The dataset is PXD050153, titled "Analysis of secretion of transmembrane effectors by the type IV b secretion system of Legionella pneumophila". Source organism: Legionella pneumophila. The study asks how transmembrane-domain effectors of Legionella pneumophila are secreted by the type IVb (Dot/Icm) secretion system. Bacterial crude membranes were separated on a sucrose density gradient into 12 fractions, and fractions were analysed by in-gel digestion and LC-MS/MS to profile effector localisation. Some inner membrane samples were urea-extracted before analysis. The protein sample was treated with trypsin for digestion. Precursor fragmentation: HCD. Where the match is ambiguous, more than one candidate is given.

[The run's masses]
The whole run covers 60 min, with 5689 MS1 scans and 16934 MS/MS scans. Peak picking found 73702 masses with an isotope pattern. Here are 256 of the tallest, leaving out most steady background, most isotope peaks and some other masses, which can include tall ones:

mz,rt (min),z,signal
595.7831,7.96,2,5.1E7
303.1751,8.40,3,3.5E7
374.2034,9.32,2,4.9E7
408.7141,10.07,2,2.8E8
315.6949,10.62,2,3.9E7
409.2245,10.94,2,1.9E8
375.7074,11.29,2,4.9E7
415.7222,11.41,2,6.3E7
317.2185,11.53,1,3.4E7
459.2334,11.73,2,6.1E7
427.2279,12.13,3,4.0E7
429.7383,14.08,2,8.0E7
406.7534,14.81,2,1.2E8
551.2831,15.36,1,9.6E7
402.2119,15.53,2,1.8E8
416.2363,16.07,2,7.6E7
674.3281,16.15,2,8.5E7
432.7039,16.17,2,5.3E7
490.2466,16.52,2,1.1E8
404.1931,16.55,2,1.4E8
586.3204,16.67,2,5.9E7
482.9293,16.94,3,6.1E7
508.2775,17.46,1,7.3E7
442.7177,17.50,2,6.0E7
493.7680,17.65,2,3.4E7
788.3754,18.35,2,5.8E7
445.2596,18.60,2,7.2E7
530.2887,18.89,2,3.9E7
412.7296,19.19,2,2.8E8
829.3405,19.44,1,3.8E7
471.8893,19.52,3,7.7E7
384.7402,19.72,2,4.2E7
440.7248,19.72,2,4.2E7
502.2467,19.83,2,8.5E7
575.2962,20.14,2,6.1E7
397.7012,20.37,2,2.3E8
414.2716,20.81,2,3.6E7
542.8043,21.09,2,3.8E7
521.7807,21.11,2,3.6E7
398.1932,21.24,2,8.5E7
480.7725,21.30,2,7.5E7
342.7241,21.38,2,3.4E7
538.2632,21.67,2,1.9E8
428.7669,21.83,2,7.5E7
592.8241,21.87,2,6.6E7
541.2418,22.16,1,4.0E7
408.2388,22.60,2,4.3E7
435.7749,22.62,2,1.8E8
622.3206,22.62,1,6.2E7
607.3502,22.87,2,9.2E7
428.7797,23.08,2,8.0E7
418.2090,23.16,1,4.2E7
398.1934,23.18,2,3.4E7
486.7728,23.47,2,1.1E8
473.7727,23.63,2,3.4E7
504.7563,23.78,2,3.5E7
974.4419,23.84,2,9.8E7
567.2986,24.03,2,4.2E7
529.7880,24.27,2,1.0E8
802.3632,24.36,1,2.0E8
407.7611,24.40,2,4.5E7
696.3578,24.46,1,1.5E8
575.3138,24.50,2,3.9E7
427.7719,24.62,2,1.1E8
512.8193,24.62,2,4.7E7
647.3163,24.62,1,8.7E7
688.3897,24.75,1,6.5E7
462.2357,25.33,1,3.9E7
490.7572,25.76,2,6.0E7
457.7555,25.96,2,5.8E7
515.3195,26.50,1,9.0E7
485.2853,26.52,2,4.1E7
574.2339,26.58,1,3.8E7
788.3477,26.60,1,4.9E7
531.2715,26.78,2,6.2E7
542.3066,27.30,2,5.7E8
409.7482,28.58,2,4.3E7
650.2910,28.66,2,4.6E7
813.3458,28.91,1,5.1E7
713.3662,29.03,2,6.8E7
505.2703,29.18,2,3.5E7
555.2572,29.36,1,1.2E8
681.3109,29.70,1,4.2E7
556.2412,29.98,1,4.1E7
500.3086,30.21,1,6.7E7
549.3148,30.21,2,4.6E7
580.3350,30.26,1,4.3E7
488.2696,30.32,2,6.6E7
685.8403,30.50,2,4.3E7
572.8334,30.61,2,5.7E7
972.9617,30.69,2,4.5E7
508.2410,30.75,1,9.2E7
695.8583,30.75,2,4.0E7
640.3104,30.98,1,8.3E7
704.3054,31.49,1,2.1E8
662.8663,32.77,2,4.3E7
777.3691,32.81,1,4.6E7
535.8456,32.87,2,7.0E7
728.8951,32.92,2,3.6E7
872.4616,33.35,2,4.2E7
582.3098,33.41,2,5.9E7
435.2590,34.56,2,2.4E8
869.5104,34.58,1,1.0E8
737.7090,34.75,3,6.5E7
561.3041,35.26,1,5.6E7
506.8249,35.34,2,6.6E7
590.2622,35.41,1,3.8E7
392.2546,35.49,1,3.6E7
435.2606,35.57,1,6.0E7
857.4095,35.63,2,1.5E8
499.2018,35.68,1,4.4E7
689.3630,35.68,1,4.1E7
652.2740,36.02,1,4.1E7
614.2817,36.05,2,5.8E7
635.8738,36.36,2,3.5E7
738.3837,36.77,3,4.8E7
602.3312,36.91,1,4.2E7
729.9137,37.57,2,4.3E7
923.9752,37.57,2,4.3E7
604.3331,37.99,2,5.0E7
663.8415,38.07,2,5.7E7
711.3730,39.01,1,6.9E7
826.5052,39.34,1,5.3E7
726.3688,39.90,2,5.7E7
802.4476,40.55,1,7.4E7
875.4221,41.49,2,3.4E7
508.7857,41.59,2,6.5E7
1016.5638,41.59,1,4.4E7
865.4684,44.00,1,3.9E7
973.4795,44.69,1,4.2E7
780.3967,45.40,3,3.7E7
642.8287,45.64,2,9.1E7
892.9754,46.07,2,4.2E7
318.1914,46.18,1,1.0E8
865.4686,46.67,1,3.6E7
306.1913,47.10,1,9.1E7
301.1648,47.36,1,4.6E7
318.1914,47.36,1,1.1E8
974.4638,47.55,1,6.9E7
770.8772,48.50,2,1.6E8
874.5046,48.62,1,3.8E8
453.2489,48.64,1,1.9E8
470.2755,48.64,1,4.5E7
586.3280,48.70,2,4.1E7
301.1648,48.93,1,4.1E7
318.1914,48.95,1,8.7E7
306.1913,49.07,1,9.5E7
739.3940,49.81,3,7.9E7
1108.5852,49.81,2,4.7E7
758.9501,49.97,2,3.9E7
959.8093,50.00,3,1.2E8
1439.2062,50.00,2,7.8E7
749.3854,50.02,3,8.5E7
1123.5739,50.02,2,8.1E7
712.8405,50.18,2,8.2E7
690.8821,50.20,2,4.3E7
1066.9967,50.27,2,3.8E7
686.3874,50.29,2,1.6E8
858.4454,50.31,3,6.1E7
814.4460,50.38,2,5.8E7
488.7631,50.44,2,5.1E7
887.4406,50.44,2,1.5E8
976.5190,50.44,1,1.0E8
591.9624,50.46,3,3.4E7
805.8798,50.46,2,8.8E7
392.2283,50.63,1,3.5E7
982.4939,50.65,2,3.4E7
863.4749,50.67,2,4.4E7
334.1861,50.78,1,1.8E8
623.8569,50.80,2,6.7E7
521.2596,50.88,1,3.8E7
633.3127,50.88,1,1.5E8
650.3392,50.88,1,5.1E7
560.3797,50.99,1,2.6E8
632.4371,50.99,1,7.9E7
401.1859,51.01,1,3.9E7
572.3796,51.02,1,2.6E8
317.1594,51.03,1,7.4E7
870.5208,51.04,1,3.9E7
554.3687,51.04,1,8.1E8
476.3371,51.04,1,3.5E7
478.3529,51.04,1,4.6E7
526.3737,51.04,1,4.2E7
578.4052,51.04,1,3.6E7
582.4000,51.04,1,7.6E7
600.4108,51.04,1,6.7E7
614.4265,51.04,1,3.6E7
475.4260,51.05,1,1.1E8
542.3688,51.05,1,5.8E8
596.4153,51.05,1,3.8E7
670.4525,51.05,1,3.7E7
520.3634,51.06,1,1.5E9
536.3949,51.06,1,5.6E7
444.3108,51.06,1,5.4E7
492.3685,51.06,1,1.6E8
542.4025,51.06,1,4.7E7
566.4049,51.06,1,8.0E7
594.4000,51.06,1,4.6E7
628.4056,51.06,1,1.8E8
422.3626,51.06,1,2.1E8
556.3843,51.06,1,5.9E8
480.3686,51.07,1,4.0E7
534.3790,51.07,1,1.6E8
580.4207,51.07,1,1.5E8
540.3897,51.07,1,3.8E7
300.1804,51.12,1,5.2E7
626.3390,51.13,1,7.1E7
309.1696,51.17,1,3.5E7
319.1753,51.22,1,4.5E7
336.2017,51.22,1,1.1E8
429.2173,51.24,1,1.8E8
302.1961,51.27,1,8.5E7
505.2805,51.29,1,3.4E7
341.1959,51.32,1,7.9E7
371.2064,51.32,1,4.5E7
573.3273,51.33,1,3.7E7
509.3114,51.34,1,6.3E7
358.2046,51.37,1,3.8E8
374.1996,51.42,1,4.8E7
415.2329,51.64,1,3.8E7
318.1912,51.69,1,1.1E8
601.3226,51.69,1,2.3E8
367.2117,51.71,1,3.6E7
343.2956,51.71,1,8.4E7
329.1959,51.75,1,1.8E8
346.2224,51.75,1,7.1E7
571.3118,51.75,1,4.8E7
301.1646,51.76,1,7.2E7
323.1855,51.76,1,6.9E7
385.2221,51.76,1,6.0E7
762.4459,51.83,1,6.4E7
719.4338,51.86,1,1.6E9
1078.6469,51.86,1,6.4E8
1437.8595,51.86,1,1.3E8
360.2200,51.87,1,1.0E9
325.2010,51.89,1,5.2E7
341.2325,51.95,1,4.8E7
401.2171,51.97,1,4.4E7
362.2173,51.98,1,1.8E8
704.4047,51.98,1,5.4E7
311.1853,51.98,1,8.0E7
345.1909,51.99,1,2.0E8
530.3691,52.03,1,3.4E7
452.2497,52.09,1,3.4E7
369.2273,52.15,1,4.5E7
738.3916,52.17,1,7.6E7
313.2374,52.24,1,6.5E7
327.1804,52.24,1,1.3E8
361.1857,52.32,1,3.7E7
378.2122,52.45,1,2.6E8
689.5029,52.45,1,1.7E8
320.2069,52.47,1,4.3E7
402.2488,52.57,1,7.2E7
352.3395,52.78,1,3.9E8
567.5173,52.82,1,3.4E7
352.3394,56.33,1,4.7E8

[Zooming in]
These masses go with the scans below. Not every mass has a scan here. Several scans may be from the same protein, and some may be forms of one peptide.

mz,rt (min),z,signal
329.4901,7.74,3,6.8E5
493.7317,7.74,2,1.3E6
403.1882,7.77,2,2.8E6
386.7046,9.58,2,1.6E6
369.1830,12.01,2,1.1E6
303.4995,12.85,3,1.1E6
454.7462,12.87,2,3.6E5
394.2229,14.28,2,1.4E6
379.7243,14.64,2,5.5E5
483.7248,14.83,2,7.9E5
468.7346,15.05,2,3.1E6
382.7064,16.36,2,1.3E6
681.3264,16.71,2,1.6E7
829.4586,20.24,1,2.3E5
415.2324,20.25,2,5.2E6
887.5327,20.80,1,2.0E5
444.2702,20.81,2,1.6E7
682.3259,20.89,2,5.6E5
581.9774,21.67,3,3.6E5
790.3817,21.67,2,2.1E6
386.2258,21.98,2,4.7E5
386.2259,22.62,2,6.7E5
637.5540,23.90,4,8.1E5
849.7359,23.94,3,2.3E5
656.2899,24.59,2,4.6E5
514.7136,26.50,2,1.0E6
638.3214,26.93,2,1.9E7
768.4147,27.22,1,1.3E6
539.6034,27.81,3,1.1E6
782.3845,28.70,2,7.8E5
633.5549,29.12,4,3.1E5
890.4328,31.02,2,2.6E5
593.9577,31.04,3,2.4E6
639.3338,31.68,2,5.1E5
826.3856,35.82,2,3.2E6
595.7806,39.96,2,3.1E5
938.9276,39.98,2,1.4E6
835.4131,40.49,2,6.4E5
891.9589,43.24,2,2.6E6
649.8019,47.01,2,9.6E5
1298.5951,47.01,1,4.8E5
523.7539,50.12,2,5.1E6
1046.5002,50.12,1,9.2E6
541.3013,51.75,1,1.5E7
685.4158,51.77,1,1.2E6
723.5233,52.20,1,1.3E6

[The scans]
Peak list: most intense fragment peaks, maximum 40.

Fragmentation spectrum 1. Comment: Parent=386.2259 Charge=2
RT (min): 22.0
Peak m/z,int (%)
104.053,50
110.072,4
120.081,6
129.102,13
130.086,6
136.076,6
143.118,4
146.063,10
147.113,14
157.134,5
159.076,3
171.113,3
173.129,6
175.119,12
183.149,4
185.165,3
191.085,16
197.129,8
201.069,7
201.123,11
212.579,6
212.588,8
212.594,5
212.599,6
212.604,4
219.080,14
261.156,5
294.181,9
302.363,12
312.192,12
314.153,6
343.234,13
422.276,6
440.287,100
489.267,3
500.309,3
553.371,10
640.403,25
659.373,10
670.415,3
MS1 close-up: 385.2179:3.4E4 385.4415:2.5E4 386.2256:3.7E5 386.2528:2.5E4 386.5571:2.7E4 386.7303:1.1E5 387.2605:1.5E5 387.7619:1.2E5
First choice: MSIPPVK [0.99]
Peak labels: 104.053 imm M | 129.102 y1-H2O | 130.086 y1-NH3 | 147.113 y1 | 173.129 int. SI-CO | 191.085 a2 | 197.129 int. PV | 201.069 b2-H2O | 201.123 int. SI | 219.080 b2 | 294.181 int. PPV | 312.192 y6-NH3 2+ | 314.153 b3-H2O | 343.234 y3 | 422.276 y4-H2O | 440.287 y4 | 553.371 y5 | 640.403 y6

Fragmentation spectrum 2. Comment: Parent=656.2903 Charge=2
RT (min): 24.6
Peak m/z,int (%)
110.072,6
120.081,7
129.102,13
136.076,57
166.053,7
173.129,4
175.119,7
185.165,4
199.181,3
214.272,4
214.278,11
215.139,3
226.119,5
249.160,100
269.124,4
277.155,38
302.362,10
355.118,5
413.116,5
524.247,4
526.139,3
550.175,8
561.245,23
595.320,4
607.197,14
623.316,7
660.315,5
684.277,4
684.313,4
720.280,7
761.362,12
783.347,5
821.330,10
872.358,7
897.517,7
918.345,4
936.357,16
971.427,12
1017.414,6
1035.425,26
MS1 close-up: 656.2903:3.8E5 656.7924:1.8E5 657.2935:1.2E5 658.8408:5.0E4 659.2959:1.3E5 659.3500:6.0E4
First choice: YIVDTLGHC[Carbamidomethyl]SM[Oxidation] [0.99]
Peak labels: 110.072 imm H | 136.076 imm Y | 166.053 y1 | 215.139 int. TL | 249.160 a2 | 277.155 b2 | 355.118 int. GHC[Carbamidomethyl] | 413.116 y3 | 550.175 y4 | 607.197 y5 | 720.280 y6 | 821.330 y7 | 872.358 y8-CH4SO | 918.345 y8-H2O | 936.357 y8 | 971.427 y9-CH4SO | 1017.414 y9-H2O | 1035.425 y9

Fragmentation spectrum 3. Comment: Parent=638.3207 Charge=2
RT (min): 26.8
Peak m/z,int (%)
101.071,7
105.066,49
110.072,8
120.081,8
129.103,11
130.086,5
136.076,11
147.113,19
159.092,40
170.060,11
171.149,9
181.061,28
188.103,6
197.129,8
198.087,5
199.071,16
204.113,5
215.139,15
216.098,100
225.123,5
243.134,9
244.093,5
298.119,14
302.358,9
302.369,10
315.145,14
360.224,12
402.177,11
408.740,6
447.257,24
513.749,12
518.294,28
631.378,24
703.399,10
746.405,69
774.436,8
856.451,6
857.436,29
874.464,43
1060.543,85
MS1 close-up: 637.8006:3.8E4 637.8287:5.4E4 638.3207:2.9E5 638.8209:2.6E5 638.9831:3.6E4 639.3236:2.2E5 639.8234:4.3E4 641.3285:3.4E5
First choice: SQWQDLASGGVK [0.99]
Peak labels: 101.071 imm Q | 129.103 y1-H2O | 130.086 y1-NH3 | 147.113 y1 | 159.092 imm W | 188.103 a2 | 198.087 b2-H2O | 199.071 b2-NH3 | 216.098 b2 | 244.093 int. QD | 315.145 int. QW | 360.224 y4 | 402.177 b3 | 447.257 y5 | 518.294 y6 | 631.378 y7 | 746.405 y8 | 856.451 y9-H2O | 857.436 y9-NH3 | 874.464 y9 | 1060.543 y10

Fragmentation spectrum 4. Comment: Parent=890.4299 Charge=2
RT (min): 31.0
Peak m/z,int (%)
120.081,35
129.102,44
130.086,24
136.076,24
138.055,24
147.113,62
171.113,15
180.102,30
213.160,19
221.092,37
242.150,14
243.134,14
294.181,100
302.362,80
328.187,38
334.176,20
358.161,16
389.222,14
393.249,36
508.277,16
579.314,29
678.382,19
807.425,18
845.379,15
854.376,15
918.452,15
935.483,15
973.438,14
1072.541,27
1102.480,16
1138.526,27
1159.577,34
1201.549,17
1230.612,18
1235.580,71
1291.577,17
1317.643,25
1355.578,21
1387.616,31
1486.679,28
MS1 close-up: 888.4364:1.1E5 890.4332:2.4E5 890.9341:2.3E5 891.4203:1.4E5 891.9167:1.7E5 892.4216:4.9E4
First choice: YGLESASHQEVADVFK [0.99]
Peak labels: 120.081 imm F | 129.102 y1-H2O | 130.086 y1-NH3 | 136.076 imm Y | 147.113 y1 | 171.113 int. GL | 221.092 b2 | 243.134 int. LE | 294.181 y2 | 334.176 b3 | 393.249 y3 | 508.277 y4 | 579.314 y5 | 678.382 y6 | 807.425 y7 | 845.379 b8 | 918.452 y8-NH3 | 935.483 y8 | 973.438 b9 | 1072.541 y9 | 1102.480 b10 | 1159.577 y10 | 1201.549 b11 | 1230.612 y11 | 1317.643 y12 | 1387.616 b13 | 1486.679 b14
Probable second peptide in the scan: VLDVGC[Carbamidomethyl]GGGILC[Carbamidomethyl]ESM[Oxidation]AK, charge 2, m/z 891.42; its peaks: 213.160 b2 | 328.187 b3 | 854.376 y7 | 1138.526 y11 | 1355.578 y13

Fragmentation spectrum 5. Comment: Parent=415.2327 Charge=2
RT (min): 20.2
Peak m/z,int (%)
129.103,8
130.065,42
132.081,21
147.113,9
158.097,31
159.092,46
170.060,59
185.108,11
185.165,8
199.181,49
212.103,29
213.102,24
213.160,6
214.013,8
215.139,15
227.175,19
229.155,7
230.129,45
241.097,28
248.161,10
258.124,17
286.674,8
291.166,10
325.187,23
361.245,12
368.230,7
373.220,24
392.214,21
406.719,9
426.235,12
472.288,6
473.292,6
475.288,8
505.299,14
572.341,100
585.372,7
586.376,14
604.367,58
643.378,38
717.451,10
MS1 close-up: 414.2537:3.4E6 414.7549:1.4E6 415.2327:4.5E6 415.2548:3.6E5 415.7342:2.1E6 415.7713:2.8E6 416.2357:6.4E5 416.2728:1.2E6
First choice: WAPNITK [0.99]
Peak labels: 129.103 y1-H2O | 147.113 y1 | 159.092 imm W | 230.129 a2 | 248.161 y2 | 258.124 b2 | 286.674 y5 2+ | 325.187 int. PNI | 361.245 y3 | 406.719 prec-NH3 2+ | 426.235 int. PNIT | 475.288 y4 | 572.341 y5 | 643.378 y6

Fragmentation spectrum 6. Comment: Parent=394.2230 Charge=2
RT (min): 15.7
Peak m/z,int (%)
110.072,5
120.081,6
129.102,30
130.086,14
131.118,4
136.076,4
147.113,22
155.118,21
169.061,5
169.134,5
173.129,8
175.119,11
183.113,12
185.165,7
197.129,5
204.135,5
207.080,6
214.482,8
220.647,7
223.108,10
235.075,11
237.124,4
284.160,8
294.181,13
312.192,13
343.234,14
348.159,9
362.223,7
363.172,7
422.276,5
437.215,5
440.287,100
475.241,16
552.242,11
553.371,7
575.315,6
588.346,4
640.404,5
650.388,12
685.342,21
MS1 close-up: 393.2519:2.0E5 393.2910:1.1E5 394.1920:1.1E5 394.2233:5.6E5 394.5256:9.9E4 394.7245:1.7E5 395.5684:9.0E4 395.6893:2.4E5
Compared with scan 1, the neutral mass is about 15.99 Da heavier. Shared peaks include scan 1's y1, y3, y4, y5 and y6. Moved by the same mass: that scan's b2 to 235.075.
First choice: M[Oxidation]SIPPVK [0.99]
Peak labels: 129.102 y1-H2O | 130.086 y1-NH3 | 147.113 y1 | 169.134 int. PV-CO | 197.129 int. PV | 207.080 a2 | 220.647 y4 2+ | 235.075 b2 | 284.160 b3-CH4SO | 294.181 int. PPV | 312.192 y6-NH3 2+ | 343.234 y3 | 348.159 b3 | 362.223 prec-CH4SO 2+ | 422.276 y4-H2O | 440.287 y4 | 553.371 y5 | 640.404 y6

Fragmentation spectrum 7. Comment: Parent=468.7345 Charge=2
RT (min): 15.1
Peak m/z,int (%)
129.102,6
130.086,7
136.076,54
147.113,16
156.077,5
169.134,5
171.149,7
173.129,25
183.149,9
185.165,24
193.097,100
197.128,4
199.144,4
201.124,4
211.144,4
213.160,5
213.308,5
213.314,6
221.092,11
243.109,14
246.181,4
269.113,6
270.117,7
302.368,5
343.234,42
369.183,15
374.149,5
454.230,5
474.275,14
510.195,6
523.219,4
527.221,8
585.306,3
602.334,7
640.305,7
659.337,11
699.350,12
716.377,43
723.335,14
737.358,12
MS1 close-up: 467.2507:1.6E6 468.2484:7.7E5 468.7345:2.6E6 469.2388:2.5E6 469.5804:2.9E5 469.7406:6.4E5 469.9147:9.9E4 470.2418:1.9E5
First choice: GYNQMPVK [0.99]
Peak labels: 129.102 y1-H2O | 130.086 y1-NH3 | 136.076 imm Y | 147.113 y1 | 169.134 int. PV-CO | 193.097 a2 | 197.128 int. PV | 221.092 b2 | 243.109 int. NQ | 246.181 y2 | 343.234 y3 | 374.149 int. NQM | 474.275 y4 | 585.306 y5-NH3 | 602.334 y5 | 699.350 y6-NH3 | 716.377 y6

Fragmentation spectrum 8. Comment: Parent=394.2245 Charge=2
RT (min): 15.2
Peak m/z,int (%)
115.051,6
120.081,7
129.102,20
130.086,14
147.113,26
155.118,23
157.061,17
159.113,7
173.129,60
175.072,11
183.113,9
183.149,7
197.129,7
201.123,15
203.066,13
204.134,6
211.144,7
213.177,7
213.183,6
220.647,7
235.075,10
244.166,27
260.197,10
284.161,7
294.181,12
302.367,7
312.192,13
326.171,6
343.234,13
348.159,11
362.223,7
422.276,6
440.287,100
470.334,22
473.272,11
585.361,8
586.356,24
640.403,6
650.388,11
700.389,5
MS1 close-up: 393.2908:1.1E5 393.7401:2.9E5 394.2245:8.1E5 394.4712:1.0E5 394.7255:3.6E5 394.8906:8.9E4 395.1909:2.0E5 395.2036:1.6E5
Same precursor as scan 6. The peaks in common include that scan's b2, b3, y1, y3, y4, y4 2+ and y6.
First choice: M[Oxidation]SIPPVK [0.99]
Peak labels: 129.102 y1-H2O | 130.086 y1-NH3 | 147.113 y1 | 220.647 y4 2+ | 235.075 b2 | 284.161 b3-CH4SO | 294.181 int. PPV | 312.192 y6-NH3 2+ | 343.234 y3 | 348.159 b3 | 362.223 prec-CH4SO 2+ | 422.276 y4-H2O | 440.287 y4 | 640.403 y6

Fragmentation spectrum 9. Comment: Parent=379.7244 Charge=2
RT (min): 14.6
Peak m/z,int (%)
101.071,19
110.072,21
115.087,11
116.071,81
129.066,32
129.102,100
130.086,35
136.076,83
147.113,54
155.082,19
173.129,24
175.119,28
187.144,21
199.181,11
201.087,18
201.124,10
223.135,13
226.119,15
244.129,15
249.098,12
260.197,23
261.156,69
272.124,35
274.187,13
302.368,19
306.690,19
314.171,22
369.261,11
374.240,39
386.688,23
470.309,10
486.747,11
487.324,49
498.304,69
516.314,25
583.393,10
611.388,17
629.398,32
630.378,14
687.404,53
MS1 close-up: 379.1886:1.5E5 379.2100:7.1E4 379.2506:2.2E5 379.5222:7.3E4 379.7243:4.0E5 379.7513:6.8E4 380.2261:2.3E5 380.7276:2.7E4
First choice: AGE[Methyl]LINK [0.90]
Peak labels: 101.071 a2 | 129.066 b2 | 129.102 y1-H2O | 130.086 y1-NH3 | 147.113 y1 | 244.129 a3 | 261.156 y2 | 272.124 b3 | 306.690 y5-H2O 2+ | 314.171 int. GE[Methyl]L | 374.240 y3 | 487.324 y4 | 630.378 y5 | 687.404 y6

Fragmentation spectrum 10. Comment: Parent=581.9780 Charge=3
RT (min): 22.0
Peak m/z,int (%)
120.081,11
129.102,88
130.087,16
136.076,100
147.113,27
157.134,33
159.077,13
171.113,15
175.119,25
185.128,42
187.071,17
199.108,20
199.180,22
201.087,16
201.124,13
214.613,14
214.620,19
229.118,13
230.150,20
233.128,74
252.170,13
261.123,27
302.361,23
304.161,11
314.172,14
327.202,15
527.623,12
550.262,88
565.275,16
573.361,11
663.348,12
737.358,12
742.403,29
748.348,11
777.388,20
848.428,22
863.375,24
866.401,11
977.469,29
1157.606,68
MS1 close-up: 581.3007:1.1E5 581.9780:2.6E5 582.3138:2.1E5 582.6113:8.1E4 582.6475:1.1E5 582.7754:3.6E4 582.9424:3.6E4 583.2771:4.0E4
First choice: YPPTKPATGEQ[Deamidated]AELIK [0.80]; alternatively another sequence or form [0.20]
Peak labels: 129.102 y1-H2O | 130.087 y1-NH3 | 136.076 imm Y | 147.113 y1 | 233.128 a2 | 261.123 b2 | 314.172 int. AEL | 327.202 int. PTK | 527.623 y15 3+ | 573.361 y5 | 742.403 y14 2+ | 1157.606 y11

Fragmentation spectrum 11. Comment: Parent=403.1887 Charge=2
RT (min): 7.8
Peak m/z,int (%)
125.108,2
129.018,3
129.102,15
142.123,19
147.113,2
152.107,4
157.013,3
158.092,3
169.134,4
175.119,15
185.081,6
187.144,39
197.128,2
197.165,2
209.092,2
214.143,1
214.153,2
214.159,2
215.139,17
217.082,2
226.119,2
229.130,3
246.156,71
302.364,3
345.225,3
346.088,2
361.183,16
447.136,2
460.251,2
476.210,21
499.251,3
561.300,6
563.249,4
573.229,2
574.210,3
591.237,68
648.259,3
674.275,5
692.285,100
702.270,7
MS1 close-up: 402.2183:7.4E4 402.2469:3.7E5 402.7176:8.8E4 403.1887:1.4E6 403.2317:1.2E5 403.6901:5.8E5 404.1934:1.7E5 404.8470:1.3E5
First choice: ITDDDAR [0.99]
Peak labels: 158.092 y1-NH3 | 175.119 y1 | 187.144 a2 | 197.128 b2-H2O | 215.139 b2 | 217.082 int. TD | 229.130 y2-NH3 | 246.156 y2 | 346.088 int. DDD | 361.183 y3 | 447.136 int. TDDD | 476.210 y4 | 573.229 y5-H2O | 574.210 y5-NH3 | 591.237 y5 | 674.275 y6-H2O | 692.285 y6

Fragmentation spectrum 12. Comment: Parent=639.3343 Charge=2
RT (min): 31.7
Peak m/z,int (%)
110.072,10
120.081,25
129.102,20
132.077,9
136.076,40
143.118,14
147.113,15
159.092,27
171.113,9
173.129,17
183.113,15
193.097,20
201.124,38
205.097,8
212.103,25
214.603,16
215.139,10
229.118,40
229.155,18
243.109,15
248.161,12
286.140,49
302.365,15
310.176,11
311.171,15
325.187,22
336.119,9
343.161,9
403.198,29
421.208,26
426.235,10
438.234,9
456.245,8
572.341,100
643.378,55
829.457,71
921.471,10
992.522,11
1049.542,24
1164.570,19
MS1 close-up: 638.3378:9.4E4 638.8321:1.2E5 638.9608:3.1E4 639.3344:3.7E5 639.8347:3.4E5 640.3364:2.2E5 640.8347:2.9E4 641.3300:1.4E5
Against scan 5, the neutral mass is about 448.20 Da heavier. Recurring here: scan 5's y1, y2, y5 and y6.
First choice: IDGYWAPNITK [0.90]
Peak labels: 129.102 y1-H2O | 136.076 imm Y | 147.113 y1 | 159.092 imm W | 201.124 a2 | 212.103 int. PN | 215.139 int. IT | 229.118 b2 | 248.161 y2 | 286.140 b3 | 325.187 int. PNI | 336.119 int. DGY | 426.235 int. PNIT | 572.341 y5 | 643.378 y6 | 829.457 y7 | 992.522 y8 | 1049.542 y9 | 1164.570 y10

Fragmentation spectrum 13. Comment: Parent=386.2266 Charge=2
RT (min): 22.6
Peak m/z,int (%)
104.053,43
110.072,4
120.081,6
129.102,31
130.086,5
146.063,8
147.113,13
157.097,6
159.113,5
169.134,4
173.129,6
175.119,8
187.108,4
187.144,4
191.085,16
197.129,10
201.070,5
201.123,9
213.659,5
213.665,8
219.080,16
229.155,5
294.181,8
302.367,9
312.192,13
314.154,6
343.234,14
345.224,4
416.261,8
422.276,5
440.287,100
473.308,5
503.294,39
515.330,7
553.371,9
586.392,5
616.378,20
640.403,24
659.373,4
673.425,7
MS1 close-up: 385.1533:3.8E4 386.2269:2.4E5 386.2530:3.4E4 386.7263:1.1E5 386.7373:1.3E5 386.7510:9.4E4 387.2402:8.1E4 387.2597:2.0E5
The same precursor as scan 1. Shared peaks include that scan's b2, y1, y3, y4, y5 and y6.
First choice: MSIPPVK [0.99]
Peak labels: 104.053 imm M | 129.102 y1-H2O | 130.086 y1-NH3 | 147.113 y1 | 169.134 int. PV-CO | 173.129 int. SI-CO | 191.085 a2 | 197.129 int. PV | 201.070 b2-H2O | 201.123 int. SI | 219.080 b2 | 229.155 y2-NH3 | 294.181 int. PPV | 312.192 y6-NH3 2+ | 314.154 b3-H2O | 343.234 y3 | 422.276 y4-H2O | 440.287 y4 | 553.371 y5 | 640.403 y6

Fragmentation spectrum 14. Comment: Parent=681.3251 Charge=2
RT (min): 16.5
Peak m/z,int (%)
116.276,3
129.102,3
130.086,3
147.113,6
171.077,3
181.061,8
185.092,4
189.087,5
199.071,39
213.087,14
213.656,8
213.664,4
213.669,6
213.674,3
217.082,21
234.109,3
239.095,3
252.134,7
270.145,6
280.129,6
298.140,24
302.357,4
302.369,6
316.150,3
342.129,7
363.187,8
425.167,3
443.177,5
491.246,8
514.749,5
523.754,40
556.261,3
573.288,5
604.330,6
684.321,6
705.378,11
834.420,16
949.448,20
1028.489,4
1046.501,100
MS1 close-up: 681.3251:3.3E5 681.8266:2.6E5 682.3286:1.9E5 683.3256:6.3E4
First choice: ESVPDETLQSEK [0.99]
Peak labels: 129.102 y1-H2O | 130.086 y1-NH3 | 147.113 y1 | 185.092 int. PD-CO | 189.087 a2 | 199.071 b2-H2O | 213.087 int. PD | 217.082 b2 | 298.140 b3-H2O | 316.150 b3 | 342.129 int. PDE | 363.187 y3 | 443.177 int. PDET | 491.246 y4 | 514.749 y9-H2O 2+ | 523.754 y9 2+ | 556.261 int. PDETL | 573.288 y10 2+ | 604.330 y5 | 684.321 int. PDETLQ | 705.378 y6 | 834.420 y7 | 949.448 y8 | 1028.489 y9-H2O | 1046.501 y9

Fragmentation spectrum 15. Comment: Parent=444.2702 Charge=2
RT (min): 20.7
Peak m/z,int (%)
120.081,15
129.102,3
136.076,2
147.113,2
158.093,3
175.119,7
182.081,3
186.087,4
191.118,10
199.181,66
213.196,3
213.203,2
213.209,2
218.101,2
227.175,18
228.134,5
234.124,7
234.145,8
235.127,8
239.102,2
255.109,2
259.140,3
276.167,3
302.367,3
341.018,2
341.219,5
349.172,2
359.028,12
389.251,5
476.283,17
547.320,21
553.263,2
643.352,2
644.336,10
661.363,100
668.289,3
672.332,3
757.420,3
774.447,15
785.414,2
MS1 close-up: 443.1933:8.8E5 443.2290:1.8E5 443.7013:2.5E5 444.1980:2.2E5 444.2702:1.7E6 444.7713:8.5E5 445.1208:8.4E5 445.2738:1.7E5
First choice: LLNASLTR [0.99]
Peak labels: 158.093 y1-NH3 | 175.119 y1 | 186.087 int. NA | 199.181 a2 | 227.175 b2 | 228.134 int. LN | 259.140 y2-NH3 | 276.167 y2 | 341.219 b3 | 389.251 y3 | 476.283 y4 | 547.320 y5 | 643.352 y6-H2O | 644.336 y6-NH3 | 661.363 y6 | 757.420 y7-NH3 | 774.447 y7

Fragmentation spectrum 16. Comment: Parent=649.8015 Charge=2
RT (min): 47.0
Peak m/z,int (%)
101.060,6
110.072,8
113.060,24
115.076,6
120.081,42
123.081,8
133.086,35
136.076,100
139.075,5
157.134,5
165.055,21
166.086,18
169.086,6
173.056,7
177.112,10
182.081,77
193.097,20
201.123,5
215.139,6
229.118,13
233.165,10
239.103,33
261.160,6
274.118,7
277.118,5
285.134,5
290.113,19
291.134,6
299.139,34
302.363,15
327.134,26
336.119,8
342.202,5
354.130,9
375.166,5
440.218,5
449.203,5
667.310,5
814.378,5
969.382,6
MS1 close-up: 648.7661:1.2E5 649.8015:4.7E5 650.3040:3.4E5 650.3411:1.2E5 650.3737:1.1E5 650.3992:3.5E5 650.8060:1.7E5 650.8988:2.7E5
First choice: YYLTGSFIDGY [0.99]
Peak labels: 120.081 imm F | 136.076 imm Y | 173.056 int. DG | 182.081 y1 | 201.123 int. ID-CO | 215.139 int. LT | 229.118 int. ID | 233.165 int. FI-CO | 239.103 y2 | 261.160 int. FI | 299.139 a2 | 327.134 b2 | 336.119 y3-H2O | 354.130 y3 | 440.218 b3 | 449.203 y4-H2O | 667.310 b6-H2O | 814.378 b7-H2O

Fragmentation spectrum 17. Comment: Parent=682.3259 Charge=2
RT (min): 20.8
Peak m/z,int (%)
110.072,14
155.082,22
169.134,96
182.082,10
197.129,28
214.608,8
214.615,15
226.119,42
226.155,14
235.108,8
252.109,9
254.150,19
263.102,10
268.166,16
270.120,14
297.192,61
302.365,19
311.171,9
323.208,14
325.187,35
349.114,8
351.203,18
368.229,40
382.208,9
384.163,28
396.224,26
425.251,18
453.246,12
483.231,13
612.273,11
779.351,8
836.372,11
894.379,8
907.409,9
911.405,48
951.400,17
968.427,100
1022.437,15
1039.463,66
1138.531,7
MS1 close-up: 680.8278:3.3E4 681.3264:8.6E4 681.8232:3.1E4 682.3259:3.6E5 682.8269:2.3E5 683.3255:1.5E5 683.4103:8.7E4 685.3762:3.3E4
First choice: AGPVAGPMAEVNHN [0.99]
Peak labels: 110.072 imm H | 155.082 int. GP | 169.134 int. PV-CO | 197.129 int. PV | 226.119 b3 | 252.109 y2-H2O | 254.150 int. GPV | 268.166 int. PVA | 270.120 y2 | 297.192 a4 | 325.187 b4 | 368.229 a5 | 384.163 y3 | 396.224 b5 | 425.251 a6 | 453.246 b6 | 483.231 y4 | 612.273 y5 | 894.379 y8-NH3 | 911.405 y8 | 951.400 y9-NH3 | 968.427 y9 | 1022.437 y10-NH3 | 1039.463 y10 | 1138.531 y11

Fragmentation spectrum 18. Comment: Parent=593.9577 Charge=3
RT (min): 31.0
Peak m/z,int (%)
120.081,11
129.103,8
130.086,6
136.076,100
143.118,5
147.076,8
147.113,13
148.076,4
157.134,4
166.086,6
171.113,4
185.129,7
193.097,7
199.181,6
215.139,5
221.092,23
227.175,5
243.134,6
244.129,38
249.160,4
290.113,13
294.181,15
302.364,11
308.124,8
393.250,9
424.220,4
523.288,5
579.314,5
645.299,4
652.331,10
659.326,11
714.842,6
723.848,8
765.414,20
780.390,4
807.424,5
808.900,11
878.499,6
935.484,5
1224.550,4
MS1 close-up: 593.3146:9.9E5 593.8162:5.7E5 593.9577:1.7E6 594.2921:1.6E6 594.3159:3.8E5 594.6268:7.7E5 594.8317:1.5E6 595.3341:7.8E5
The same neutral mass as scan 4, at another charge and at about the same time. Shared peaks include that scan's b2, y1, y2, y3, y5, y7 and y8.
First choice: YGLESASHQEVADVFK [0.99]
Peak labels: 120.081 imm F | 129.103 y1-H2O | 130.086 y1-NH3 | 136.076 imm Y | 143.118 int. GL-CO | 147.113 y1 | 171.113 int. GL | 193.097 a2 | 215.139 int. LE-CO | 221.092 b2 | 243.134 int. LE | 294.181 y2 | 393.250 y3 | 579.314 y5 | 659.326 y12 2+ | 714.842 y13-H2O 2+ | 723.848 y13 2+ | 780.390 y14 2+ | 807.424 y7 | 808.900 y15 2+ | 935.484 y8

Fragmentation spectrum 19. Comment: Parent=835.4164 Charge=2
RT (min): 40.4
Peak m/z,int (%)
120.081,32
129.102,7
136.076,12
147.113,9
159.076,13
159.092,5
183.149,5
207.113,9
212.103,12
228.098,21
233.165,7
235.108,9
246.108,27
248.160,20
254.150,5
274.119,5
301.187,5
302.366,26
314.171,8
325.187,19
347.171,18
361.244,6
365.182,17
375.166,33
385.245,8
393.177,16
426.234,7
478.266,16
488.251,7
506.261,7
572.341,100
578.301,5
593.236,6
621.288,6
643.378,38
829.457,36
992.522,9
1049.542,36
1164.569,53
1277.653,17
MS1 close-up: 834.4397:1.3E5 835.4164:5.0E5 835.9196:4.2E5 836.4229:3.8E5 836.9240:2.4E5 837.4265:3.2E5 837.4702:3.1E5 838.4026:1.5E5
Against scan 12, this peptide measures about 392.16 Da heavier. Shared peaks include that scan's y1, y2, y5, y6, y7, y8, y9 and y10. Moved by the same mass: scan 12's b2 to 621.288 (b6 here).
First choice: TGSFIDGYWAPNITK [0.99]
Peak labels: 120.081 imm F | 129.102 y1-H2O | 136.076 imm Y | 147.113 y1 | 159.076 b2 | 159.092 imm W | 207.113 int. SF-CO | 212.103 int. PN | 228.098 b3-H2O | 235.108 int. SF | 246.108 b3 | 248.160 y2 | 325.187 int. PNI | 361.244 y3 | 365.182 a4 | 375.166 b4-H2O | 393.177 b4 | 426.234 int. PNIT | 478.266 a5 | 488.251 b5-H2O | 506.261 b5 | 572.341 y5 | 621.288 b6 | 643.378 y6 | 829.457 y7 | 992.522 y8 | 1049.542 y9 | 1164.569 y10 | 1277.653 y11

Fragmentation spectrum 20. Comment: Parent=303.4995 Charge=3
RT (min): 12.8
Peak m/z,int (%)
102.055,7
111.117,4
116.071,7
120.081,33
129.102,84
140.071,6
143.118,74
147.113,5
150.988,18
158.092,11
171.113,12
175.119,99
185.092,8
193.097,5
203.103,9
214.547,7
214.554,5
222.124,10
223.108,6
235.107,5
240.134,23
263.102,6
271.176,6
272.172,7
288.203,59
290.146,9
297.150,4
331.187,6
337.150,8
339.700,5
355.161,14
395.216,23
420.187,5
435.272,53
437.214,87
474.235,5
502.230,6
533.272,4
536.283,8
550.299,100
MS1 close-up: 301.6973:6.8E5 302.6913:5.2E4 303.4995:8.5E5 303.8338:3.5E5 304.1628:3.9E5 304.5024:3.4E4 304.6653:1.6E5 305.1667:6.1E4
First choice: TEKDFIR [0.99]
Peak labels: 102.055 imm E | 120.081 imm F | 158.092 y1-NH3 | 175.119 y1 | 203.103 a2 | 235.107 int. DF-CO | 263.102 int. DF | 271.176 y2-NH3 | 288.203 y2 | 331.187 y5-NH3 2+ | 339.700 y5 2+ | 395.216 y6-H2O 2+ | 435.272 y3 | 533.272 y4-NH3 | 550.299 y4

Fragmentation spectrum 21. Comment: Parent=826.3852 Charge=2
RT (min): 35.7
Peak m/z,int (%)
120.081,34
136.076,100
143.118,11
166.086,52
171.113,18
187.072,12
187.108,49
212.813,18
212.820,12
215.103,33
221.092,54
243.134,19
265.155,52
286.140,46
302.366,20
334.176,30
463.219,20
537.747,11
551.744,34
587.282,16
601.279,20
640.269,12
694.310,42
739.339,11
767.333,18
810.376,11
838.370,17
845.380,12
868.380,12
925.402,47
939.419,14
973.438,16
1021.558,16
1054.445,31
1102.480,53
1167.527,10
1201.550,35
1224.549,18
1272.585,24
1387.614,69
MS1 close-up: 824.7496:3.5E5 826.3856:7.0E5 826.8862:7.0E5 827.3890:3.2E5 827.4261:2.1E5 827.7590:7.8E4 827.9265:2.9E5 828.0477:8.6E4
Compared with scan 4, this peptide measures about 128.09 Da lighter. Recurring here: that scan's b2, b3, b8, b9, b10, b11 and b13. Moved by the same mass: scan 4's y2 to 166.086 (y1 here), y3 to 265.155 (y2 here).
First choice: YGLESASHQEVADVF [0.99]
Peak labels: 120.081 imm F | 136.076 imm Y | 143.118 int. GL-CO | 166.086 y1 | 171.113 int. GL | 187.072 int. AD | 187.108 int. DV-CO | 215.103 int. DV | 221.092 b2 | 243.134 int. LE | 265.155 y2 | 286.140 int. VAD | 334.176 b3 | 463.219 b4 | 551.744 b10 2+ | 601.279 b11 2+ | 694.310 b13 2+ | 845.380 b8 | 973.438 b9 | 1102.480 b10 | 1201.550 b11 | 1272.585 b12 | 1387.614 b13

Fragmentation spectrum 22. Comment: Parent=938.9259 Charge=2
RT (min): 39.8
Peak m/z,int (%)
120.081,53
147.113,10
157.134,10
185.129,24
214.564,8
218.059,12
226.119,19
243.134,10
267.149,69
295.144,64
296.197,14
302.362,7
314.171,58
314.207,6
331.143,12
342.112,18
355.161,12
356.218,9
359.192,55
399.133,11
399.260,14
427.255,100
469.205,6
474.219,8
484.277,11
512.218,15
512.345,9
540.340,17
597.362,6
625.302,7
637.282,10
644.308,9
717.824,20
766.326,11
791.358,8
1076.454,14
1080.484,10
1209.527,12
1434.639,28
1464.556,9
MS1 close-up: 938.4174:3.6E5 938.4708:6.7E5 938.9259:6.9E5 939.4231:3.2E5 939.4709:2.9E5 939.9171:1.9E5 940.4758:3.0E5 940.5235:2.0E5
First choice: FFFPEENSIEYDPDK [0.90]
Peak labels: 120.081 imm F | 147.113 y1 | 267.149 a2 | 295.144 b2 | 359.192 y3 | 474.219 y4 | 637.282 y5 | 766.326 y6 | 1080.484 y9 | 1209.527 y10

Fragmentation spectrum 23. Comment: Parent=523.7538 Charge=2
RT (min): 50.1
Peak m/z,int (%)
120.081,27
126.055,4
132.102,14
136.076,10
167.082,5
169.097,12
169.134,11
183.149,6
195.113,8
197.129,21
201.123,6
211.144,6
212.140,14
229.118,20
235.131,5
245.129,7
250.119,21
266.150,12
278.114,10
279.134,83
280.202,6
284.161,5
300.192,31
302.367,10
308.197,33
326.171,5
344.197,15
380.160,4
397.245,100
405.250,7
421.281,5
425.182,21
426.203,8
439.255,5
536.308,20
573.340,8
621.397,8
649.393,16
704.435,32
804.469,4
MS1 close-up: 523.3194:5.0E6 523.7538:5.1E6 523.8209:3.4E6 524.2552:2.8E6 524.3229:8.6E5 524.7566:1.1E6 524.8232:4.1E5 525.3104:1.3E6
First choice: NYFPVFPY [0.90]
Peak labels: 120.081 imm F | 136.076 imm Y | 250.119 a2 | 278.114 b2 | 279.134 y2 | 344.197 int. FPV | 425.182 b3 | 426.203 y3

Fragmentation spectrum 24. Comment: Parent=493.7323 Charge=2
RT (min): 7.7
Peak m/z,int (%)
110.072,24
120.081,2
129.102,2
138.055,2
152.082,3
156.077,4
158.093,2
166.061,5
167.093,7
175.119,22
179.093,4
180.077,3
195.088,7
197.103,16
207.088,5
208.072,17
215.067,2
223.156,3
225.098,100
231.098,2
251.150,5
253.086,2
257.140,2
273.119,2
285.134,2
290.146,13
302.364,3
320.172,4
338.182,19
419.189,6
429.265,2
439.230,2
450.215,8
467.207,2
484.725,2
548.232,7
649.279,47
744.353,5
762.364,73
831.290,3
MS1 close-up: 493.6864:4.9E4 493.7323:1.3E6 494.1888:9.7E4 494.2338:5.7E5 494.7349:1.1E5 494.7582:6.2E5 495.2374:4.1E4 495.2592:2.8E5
First choice: SHLTEEDR [0.99]
Peak labels: 110.072 imm H | 158.093 y1-NH3 | 175.119 y1 | 197.103 a2 | 207.088 b2-H2O | 223.156 int. HL-CO | 225.098 b2 | 231.098 int. TE | 251.150 int. HL | 273.119 y2-NH3 | 290.146 y2 | 320.172 b3-H2O | 338.182 b3 | 419.189 y3 | 439.230 b4 | 450.215 y7 2+ | 484.725 prec-H2O 2+ | 548.232 y4 | 649.279 y5 | 744.353 y6-H2O | 762.364 y6

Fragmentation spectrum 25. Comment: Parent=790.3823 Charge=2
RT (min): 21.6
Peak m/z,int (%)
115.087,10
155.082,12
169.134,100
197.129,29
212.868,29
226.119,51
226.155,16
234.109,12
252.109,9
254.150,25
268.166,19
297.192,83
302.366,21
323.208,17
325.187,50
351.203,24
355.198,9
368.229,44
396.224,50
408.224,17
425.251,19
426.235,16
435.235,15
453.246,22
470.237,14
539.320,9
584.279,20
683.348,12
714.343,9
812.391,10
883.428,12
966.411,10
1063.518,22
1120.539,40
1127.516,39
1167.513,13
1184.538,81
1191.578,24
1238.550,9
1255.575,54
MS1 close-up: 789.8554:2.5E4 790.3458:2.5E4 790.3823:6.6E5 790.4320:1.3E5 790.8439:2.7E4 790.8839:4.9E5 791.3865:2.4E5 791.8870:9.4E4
Relative to scan 17, this peptide measures about 216.11 Da heavier. Shared peaks include scan 17's b3, b4, b5 and b6. Moved by the same mass: that scan's y8 to 1127.516 (y10 here), y9 to 1184.538 (y11 here), y10 to 1255.575 (y12 here).
First choice: AGPVAGPM[Oxidation]AEVNHNSL [0.99]
Peak labels: 155.082 int. GP | 169.134 int. PV-CO | 197.129 int. PV | 226.119 b3 | 252.109 int. NH | 254.150 int. GPV | 268.166 int. PVA | 297.192 a4 | 325.187 b4 | 368.229 a5 | 396.224 b5 | 425.251 a6 | 435.235 b6-H2O | 453.246 b6 | 470.237 y4 | 584.279 y5 | 683.348 y6 | 812.391 y7 | 883.428 y8 | 1063.518 y10-CH4SO | 1120.539 y11-CH4SO | 1127.516 y10 | 1167.513 y11-NH3 | 1184.538 y11 | 1191.578 y12-CH4SO | 1238.550 y12-NH3 | 1255.575 y12

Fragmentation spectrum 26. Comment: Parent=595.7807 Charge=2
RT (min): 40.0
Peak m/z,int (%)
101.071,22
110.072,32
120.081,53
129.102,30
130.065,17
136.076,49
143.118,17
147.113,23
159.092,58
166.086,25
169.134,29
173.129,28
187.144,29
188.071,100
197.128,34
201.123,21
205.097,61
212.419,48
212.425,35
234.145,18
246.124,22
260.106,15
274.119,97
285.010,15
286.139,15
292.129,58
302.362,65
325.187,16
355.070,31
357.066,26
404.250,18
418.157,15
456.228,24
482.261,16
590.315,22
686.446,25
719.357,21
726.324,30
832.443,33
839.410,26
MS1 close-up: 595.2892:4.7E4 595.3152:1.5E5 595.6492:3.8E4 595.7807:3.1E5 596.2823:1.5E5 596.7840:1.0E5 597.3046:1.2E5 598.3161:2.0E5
First choice: MGAPVIGDSASW [0.90]
Peak labels: 159.092 imm W | 205.097 y1 | 260.106 b3 | 274.119 y2-H2O | 286.139 int. IGD | 292.129 y2 | 325.187 int. GAPV | 456.228 b5 | 482.261 int. PVIGD

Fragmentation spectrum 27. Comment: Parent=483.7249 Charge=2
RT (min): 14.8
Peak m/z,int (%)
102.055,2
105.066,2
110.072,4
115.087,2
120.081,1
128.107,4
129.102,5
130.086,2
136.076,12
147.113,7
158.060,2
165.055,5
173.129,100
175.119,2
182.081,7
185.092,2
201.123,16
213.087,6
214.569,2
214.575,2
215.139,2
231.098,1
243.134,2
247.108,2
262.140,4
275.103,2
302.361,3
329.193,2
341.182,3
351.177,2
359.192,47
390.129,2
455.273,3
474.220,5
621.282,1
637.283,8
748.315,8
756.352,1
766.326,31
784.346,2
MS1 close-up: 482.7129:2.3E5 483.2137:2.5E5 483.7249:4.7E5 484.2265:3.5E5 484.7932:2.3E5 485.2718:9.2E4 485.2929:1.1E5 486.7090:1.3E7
Compared with scan 22, this peptide measures about 910.40 Da lighter. The peaks in common include scan 22's y1, y3, y4, y5 and y6.
First choice: SIEYDPDK [0.99]
Peak labels: 102.055 imm E | 129.102 y1-H2O | 130.086 y1-NH3 | 136.076 imm Y | 147.113 y1 | 173.129 a2 | 185.092 int. DP-CO | 201.123 b2 | 213.087 int. DP | 215.139 int. IE-CO | 243.134 int. IE | 262.140 y2 | 341.182 y3-H2O | 359.192 y3 | 474.220 y4 | 637.283 y5 | 748.315 y6-H2O | 766.326 y6

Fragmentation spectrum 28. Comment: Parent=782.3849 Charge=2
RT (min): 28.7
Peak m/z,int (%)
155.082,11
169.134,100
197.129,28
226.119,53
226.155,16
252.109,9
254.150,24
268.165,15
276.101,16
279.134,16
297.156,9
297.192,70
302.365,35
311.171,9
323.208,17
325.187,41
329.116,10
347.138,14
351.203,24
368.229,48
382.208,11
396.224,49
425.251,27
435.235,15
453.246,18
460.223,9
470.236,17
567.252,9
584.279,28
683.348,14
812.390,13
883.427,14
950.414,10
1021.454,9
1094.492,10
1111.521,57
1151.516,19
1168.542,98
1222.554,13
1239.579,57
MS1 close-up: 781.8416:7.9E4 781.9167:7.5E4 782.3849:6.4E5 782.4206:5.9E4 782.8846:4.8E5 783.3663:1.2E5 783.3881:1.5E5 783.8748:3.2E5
Against scan 25, the neutral mass is about 15.99 Da lighter. Shared peaks include scan 25's b4, b5, b6, y4, y5, y6, y7 and y8. Moved by the same mass: scan 25's y10 to 1111.521, y11 to 1168.542, y12 to 1239.579.
First choice: AGPVAGPMAEVNHNSL [0.99]
Peak labels: 155.082 int. GP | 169.134 int. PV-CO | 197.129 int. PV | 226.119 b3 | 252.109 int. NH | 254.150 int. GPV | 268.165 int. PVA | 297.192 a4 | 325.187 b4 | 368.229 a5 | 396.224 b5 | 425.251 a6 | 435.235 b6-H2O | 453.246 b6 | 470.236 y4 | 567.252 y5-NH3 | 584.279 y5 | 683.348 y6 | 812.390 y7 | 883.427 y8 | 1094.492 y10-NH3 | 1111.521 y10 | 1151.516 y11-NH3 | 1168.542 y11 | 1222.554 y12-NH3 | 1239.579 y12

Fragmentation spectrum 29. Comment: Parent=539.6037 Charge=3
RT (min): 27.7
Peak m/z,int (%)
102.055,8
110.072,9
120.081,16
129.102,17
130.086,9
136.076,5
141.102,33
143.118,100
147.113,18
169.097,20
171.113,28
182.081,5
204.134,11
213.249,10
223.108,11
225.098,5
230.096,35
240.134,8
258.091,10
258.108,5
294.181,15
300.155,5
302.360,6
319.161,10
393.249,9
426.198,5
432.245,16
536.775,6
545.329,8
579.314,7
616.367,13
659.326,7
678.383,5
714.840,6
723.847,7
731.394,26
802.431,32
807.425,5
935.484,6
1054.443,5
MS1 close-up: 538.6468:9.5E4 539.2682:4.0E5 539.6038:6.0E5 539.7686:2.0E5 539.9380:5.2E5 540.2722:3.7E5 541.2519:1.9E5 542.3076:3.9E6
Relative to scan 4, the neutral mass is about 163.06 Da lighter. Shared peaks include that scan's y1, y2, y3, y5, y6, y7 and y8.
First choice: GLESASHQEVADVFK [0.99]
Peak labels: 102.055 imm E | 110.072 imm H | 120.081 imm F | 129.102 y1-H2O | 130.086 y1-NH3 | 143.118 a2 | 147.113 y1 | 171.113 b2 | 225.098 int. SH | 258.108 int. QE | 294.181 y2 | 300.155 b3 | 393.249 y3 | 536.775 y9 2+ | 579.314 y5 | 659.326 y12 2+ | 678.383 y6 | 714.840 y13-H2O 2+ | 723.847 y13 2+ | 807.425 y7 | 935.484 y8

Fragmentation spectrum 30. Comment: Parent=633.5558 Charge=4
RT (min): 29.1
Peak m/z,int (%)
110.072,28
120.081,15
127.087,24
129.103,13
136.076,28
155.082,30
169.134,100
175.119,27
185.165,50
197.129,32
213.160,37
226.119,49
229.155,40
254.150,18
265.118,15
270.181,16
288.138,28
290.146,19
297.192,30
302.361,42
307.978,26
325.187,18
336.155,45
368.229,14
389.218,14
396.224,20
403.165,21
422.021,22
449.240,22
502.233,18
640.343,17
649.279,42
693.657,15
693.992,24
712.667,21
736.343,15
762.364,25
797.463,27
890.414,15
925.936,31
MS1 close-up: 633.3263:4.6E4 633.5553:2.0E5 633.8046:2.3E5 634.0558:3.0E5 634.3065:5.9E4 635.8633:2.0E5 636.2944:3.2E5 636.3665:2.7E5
Relative to scan 28, this peptide measures about 967.44 Da heavier. Shared peaks include that scan's b3, b4 and b5.
First choice: AGPVAGPMAEVNHNSLSHLTEEDR [0.90]
Peak labels: 110.072 imm H | 175.119 y1 | 226.119 b3 | 254.150 int. GPV | 290.146 y2 | 297.192 a4 | 325.187 b4 | 368.229 a5 | 396.224 b5 | 649.279 y5 | 693.657 y18 3+ | 693.992 y18 3+ M+1 | 712.667 y19 3+ | 736.343 y20 3+ | 762.364 y6 | 890.414 y15 2+ | 925.936 y16 2+

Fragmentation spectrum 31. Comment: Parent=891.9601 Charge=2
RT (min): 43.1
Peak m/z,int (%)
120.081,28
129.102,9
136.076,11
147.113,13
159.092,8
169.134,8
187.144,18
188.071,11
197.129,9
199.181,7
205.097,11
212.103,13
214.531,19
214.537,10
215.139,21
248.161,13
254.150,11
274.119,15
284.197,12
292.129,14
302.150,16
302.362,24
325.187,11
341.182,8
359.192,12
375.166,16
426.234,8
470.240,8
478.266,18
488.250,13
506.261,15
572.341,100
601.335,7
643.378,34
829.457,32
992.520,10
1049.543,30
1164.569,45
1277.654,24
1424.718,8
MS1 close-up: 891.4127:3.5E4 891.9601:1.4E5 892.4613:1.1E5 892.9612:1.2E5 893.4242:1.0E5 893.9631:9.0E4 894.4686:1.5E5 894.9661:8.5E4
Against scan 19, this peptide measures about 113.09 Da heavier. The peaks in common include scan 19's y2, y5, y6, y7, y8, y9, y10 and y11. Moved by the same mass: scan 19's b3 to 359.192 (b4 here), b4 to 506.261 (b5 here).
First choice: LTGSFIDGYWAPNITK [0.99]
Peak labels: 120.081 imm F | 129.102 y1-H2O | 136.076 imm Y | 147.113 y1 | 159.092 imm W | 187.144 a2 | 197.129 b2-H2O | 212.103 int. PN | 215.139 b2 | 248.161 y2 | 254.150 b3-H2O | 274.119 int. GSF-H2O | 292.129 int. GSF | 325.187 int. PNI | 341.182 b4-H2O | 359.192 b4 | 426.234 int. PNIT | 478.266 a5 | 488.250 b5-H2O | 506.261 b5 | 572.341 y5 | 601.335 b6-H2O | 643.378 y6 | 829.457 y7 | 992.520 y8 | 1049.543 y9 | 1164.569 y10 | 1277.654 y11 | 1424.718 y12

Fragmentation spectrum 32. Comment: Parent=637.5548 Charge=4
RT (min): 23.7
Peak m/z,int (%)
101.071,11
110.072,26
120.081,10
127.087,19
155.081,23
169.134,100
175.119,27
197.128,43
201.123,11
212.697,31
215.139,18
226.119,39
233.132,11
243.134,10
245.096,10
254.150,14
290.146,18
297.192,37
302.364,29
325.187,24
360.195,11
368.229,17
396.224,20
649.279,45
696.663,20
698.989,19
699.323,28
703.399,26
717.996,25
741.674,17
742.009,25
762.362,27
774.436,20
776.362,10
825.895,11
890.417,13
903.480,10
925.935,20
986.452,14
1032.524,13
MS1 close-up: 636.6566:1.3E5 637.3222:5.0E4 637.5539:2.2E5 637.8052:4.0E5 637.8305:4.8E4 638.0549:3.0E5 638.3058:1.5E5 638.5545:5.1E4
Relative to scan 30, the neutral mass is about 16.00 Da heavier. Shared peaks include that scan's b4, b5, y1, y2, y5, y6, y15 2+ and y16 2+. Shifted by that mass, divided by the ion's charge: that scan's y18 3+ to 698.989, y19 3+ to 717.996, y20 3+ to 741.674.
First choice: AGPVAGPM[Oxidation]AEVNHNSLSHLTEEDR [0.99]
Peak labels: 101.071 a2 | 110.072 imm H | 127.087 int. GP-CO | 155.081 int. GP | 169.134 int. PV-CO | 175.119 y1 | 197.128 int. PV | 201.123 int. SL | 215.139 int. LT | 226.119 b3 | 245.096 int. PM[Oxidation] | 254.150 int. GPV | 290.146 y2 | 297.192 a4 | 325.187 b4 | 368.229 a5 | 396.224 b5 | 649.279 y5 | 698.989 y18 3+ | 699.323 y18 3+ M+1 | 717.996 y19 3+ | 741.674 y20 3+ | 742.009 y20 3+ M+1 | 762.362 y6 | 776.362 y13 2+ | 825.895 y14 2+ | 890.417 y15 2+ | 925.935 y16 2+ | 986.452 y8

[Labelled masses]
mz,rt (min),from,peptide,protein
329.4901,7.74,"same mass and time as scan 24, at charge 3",SHLTEEDR,C-type cytochrome (A0AAN5TC03)
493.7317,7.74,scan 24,SHLTEEDR,C-type cytochrome (A0AAN5TC03)
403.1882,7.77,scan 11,ITDDDAR,C-type cytochrome (A0AAN5TC03)
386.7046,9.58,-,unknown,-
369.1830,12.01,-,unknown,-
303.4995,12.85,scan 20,TEKDFIR,C-type cytochrome (A0AAN5TC03)
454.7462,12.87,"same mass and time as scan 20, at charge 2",TEKDFIR,C-type cytochrome (A0AAN5TC03)
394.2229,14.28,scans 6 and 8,M[Oxidation]SIPPVK,C-type cytochrome (A0AAN5TC03)
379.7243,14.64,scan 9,AGE[Methyl]LINK,C-type cytochrome (A0AAN5TC03)
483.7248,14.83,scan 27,SIEYDPDK,C-type cytochrome (A0AAN5TC03)
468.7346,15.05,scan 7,GYNQMPVK,C-type cytochrome (A0AAN5TC03)
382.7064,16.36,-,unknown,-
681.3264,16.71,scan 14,ESVPDETLQSEK,C-type cytochrome (A0AAN5TC03)
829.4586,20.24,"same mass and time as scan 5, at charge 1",WAPNITK,C-type cytochrome (A0AAN5TC03)
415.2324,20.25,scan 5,WAPNITK,C-type cytochrome (A0AAN5TC03)
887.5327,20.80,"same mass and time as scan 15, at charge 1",LLNASLTR,C-type cytochrome (A0AAN5TC03)
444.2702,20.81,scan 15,LLNASLTR,C-type cytochrome (A0AAN5TC03)
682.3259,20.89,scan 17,AGPVAGPMAEVNHN,C-type cytochrome (A0AAN5TC03)
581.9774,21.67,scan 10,YPPTKPATGEQ[Deamidated]AELIK (uncertain),"C-type cytochrome (A0AAN5TC03), if the peptide is right"
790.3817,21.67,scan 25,AGPVAGPM[Oxidation]AEVNHNSL,C-type cytochrome (A0AAN5TC03)
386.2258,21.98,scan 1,MSIPPVK,C-type cytochrome (A0AAN5TC03)
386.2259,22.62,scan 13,MSIPPVK,C-type cytochrome (A0AAN5TC03)
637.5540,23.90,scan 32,AGPVAGPM[Oxidation]AEVNHNSLSHLTEEDR,C-type cytochrome (A0AAN5TC03)
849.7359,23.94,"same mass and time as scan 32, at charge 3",AGPVAGPM[Oxidation]AEVNHNSLSHLTEEDR,C-type cytochrome (A0AAN5TC03)
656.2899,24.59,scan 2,YIVDTLGHC[Carbamidomethyl]SM[Oxidation],C-type cytochrome (A0AAN5TC03)
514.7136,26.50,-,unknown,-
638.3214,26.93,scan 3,SQWQDLASGGVK,C-type cytochrome (A0AAN5TC03)
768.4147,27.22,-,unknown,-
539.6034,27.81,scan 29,GLESASHQEVADVFK,C-type cytochrome (A0AAN5TC03)
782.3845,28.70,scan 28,AGPVAGPMAEVNHNSL,C-type cytochrome (A0AAN5TC03)
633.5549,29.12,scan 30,AGPVAGPMAEVNHNSLSHLTEEDR,C-type cytochrome (A0AAN5TC03)
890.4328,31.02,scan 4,YGLESASHQEVADVFK,C-type cytochrome (A0AAN5TC03)
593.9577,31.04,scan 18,YGLESASHQEVADVFK,C-type cytochrome (A0AAN5TC03)
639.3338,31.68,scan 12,IDGYWAPNITK,C-type cytochrome (A0AAN5TC03)
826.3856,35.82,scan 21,YGLESASHQEVADVF,C-type cytochrome (A0AAN5TC03)
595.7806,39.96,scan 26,MGAPVIGDSASW,C-type cytochrome (A0AAN5TC03)
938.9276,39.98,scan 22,FFFPEENSIEYDPDK,C-type cytochrome (A0AAN5TC03) (or a close relative)
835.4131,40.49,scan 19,TGSFIDGYWAPNITK,C-type cytochrome (A0AAN5TC03)
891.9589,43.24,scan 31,LTGSFIDGYWAPNITK,C-type cytochrome (A0AAN5TC03)
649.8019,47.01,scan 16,YYLTGSFIDGY,C-type cytochrome (A0AAN5TC03)
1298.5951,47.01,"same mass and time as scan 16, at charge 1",YYLTGSFIDGY,C-type cytochrome (A0AAN5TC03)
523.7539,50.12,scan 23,NYFPVFPY,C-type cytochrome (A0AAN5TC03)
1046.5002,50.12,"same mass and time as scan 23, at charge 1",NYFPVFPY,C-type cytochrome (A0AAN5TC03)
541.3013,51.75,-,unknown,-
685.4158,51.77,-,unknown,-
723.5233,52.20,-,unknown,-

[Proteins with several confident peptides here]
- Scans 1, 2, 3, 4, 5, 6, 7, 8, 9, 11, 12, 13, 14, 15, 16, 17, 18, 19, 20, 21, 22, 23, 24, 25, 26, 27, 28, 29, 30, 31 and 32: 25 peptides of C-type cytochrome (JBK99_13805, A0AAN5TC03). These scans cover residues 28-39, 139-145, 157-164, 170-176, 183-189, 215-229, 238-248, 263-327, 374-385, 404-411 and 429-448 of its 537 residues. 1 of the peptides could also come from a close relative. Scan 10 may belong here too.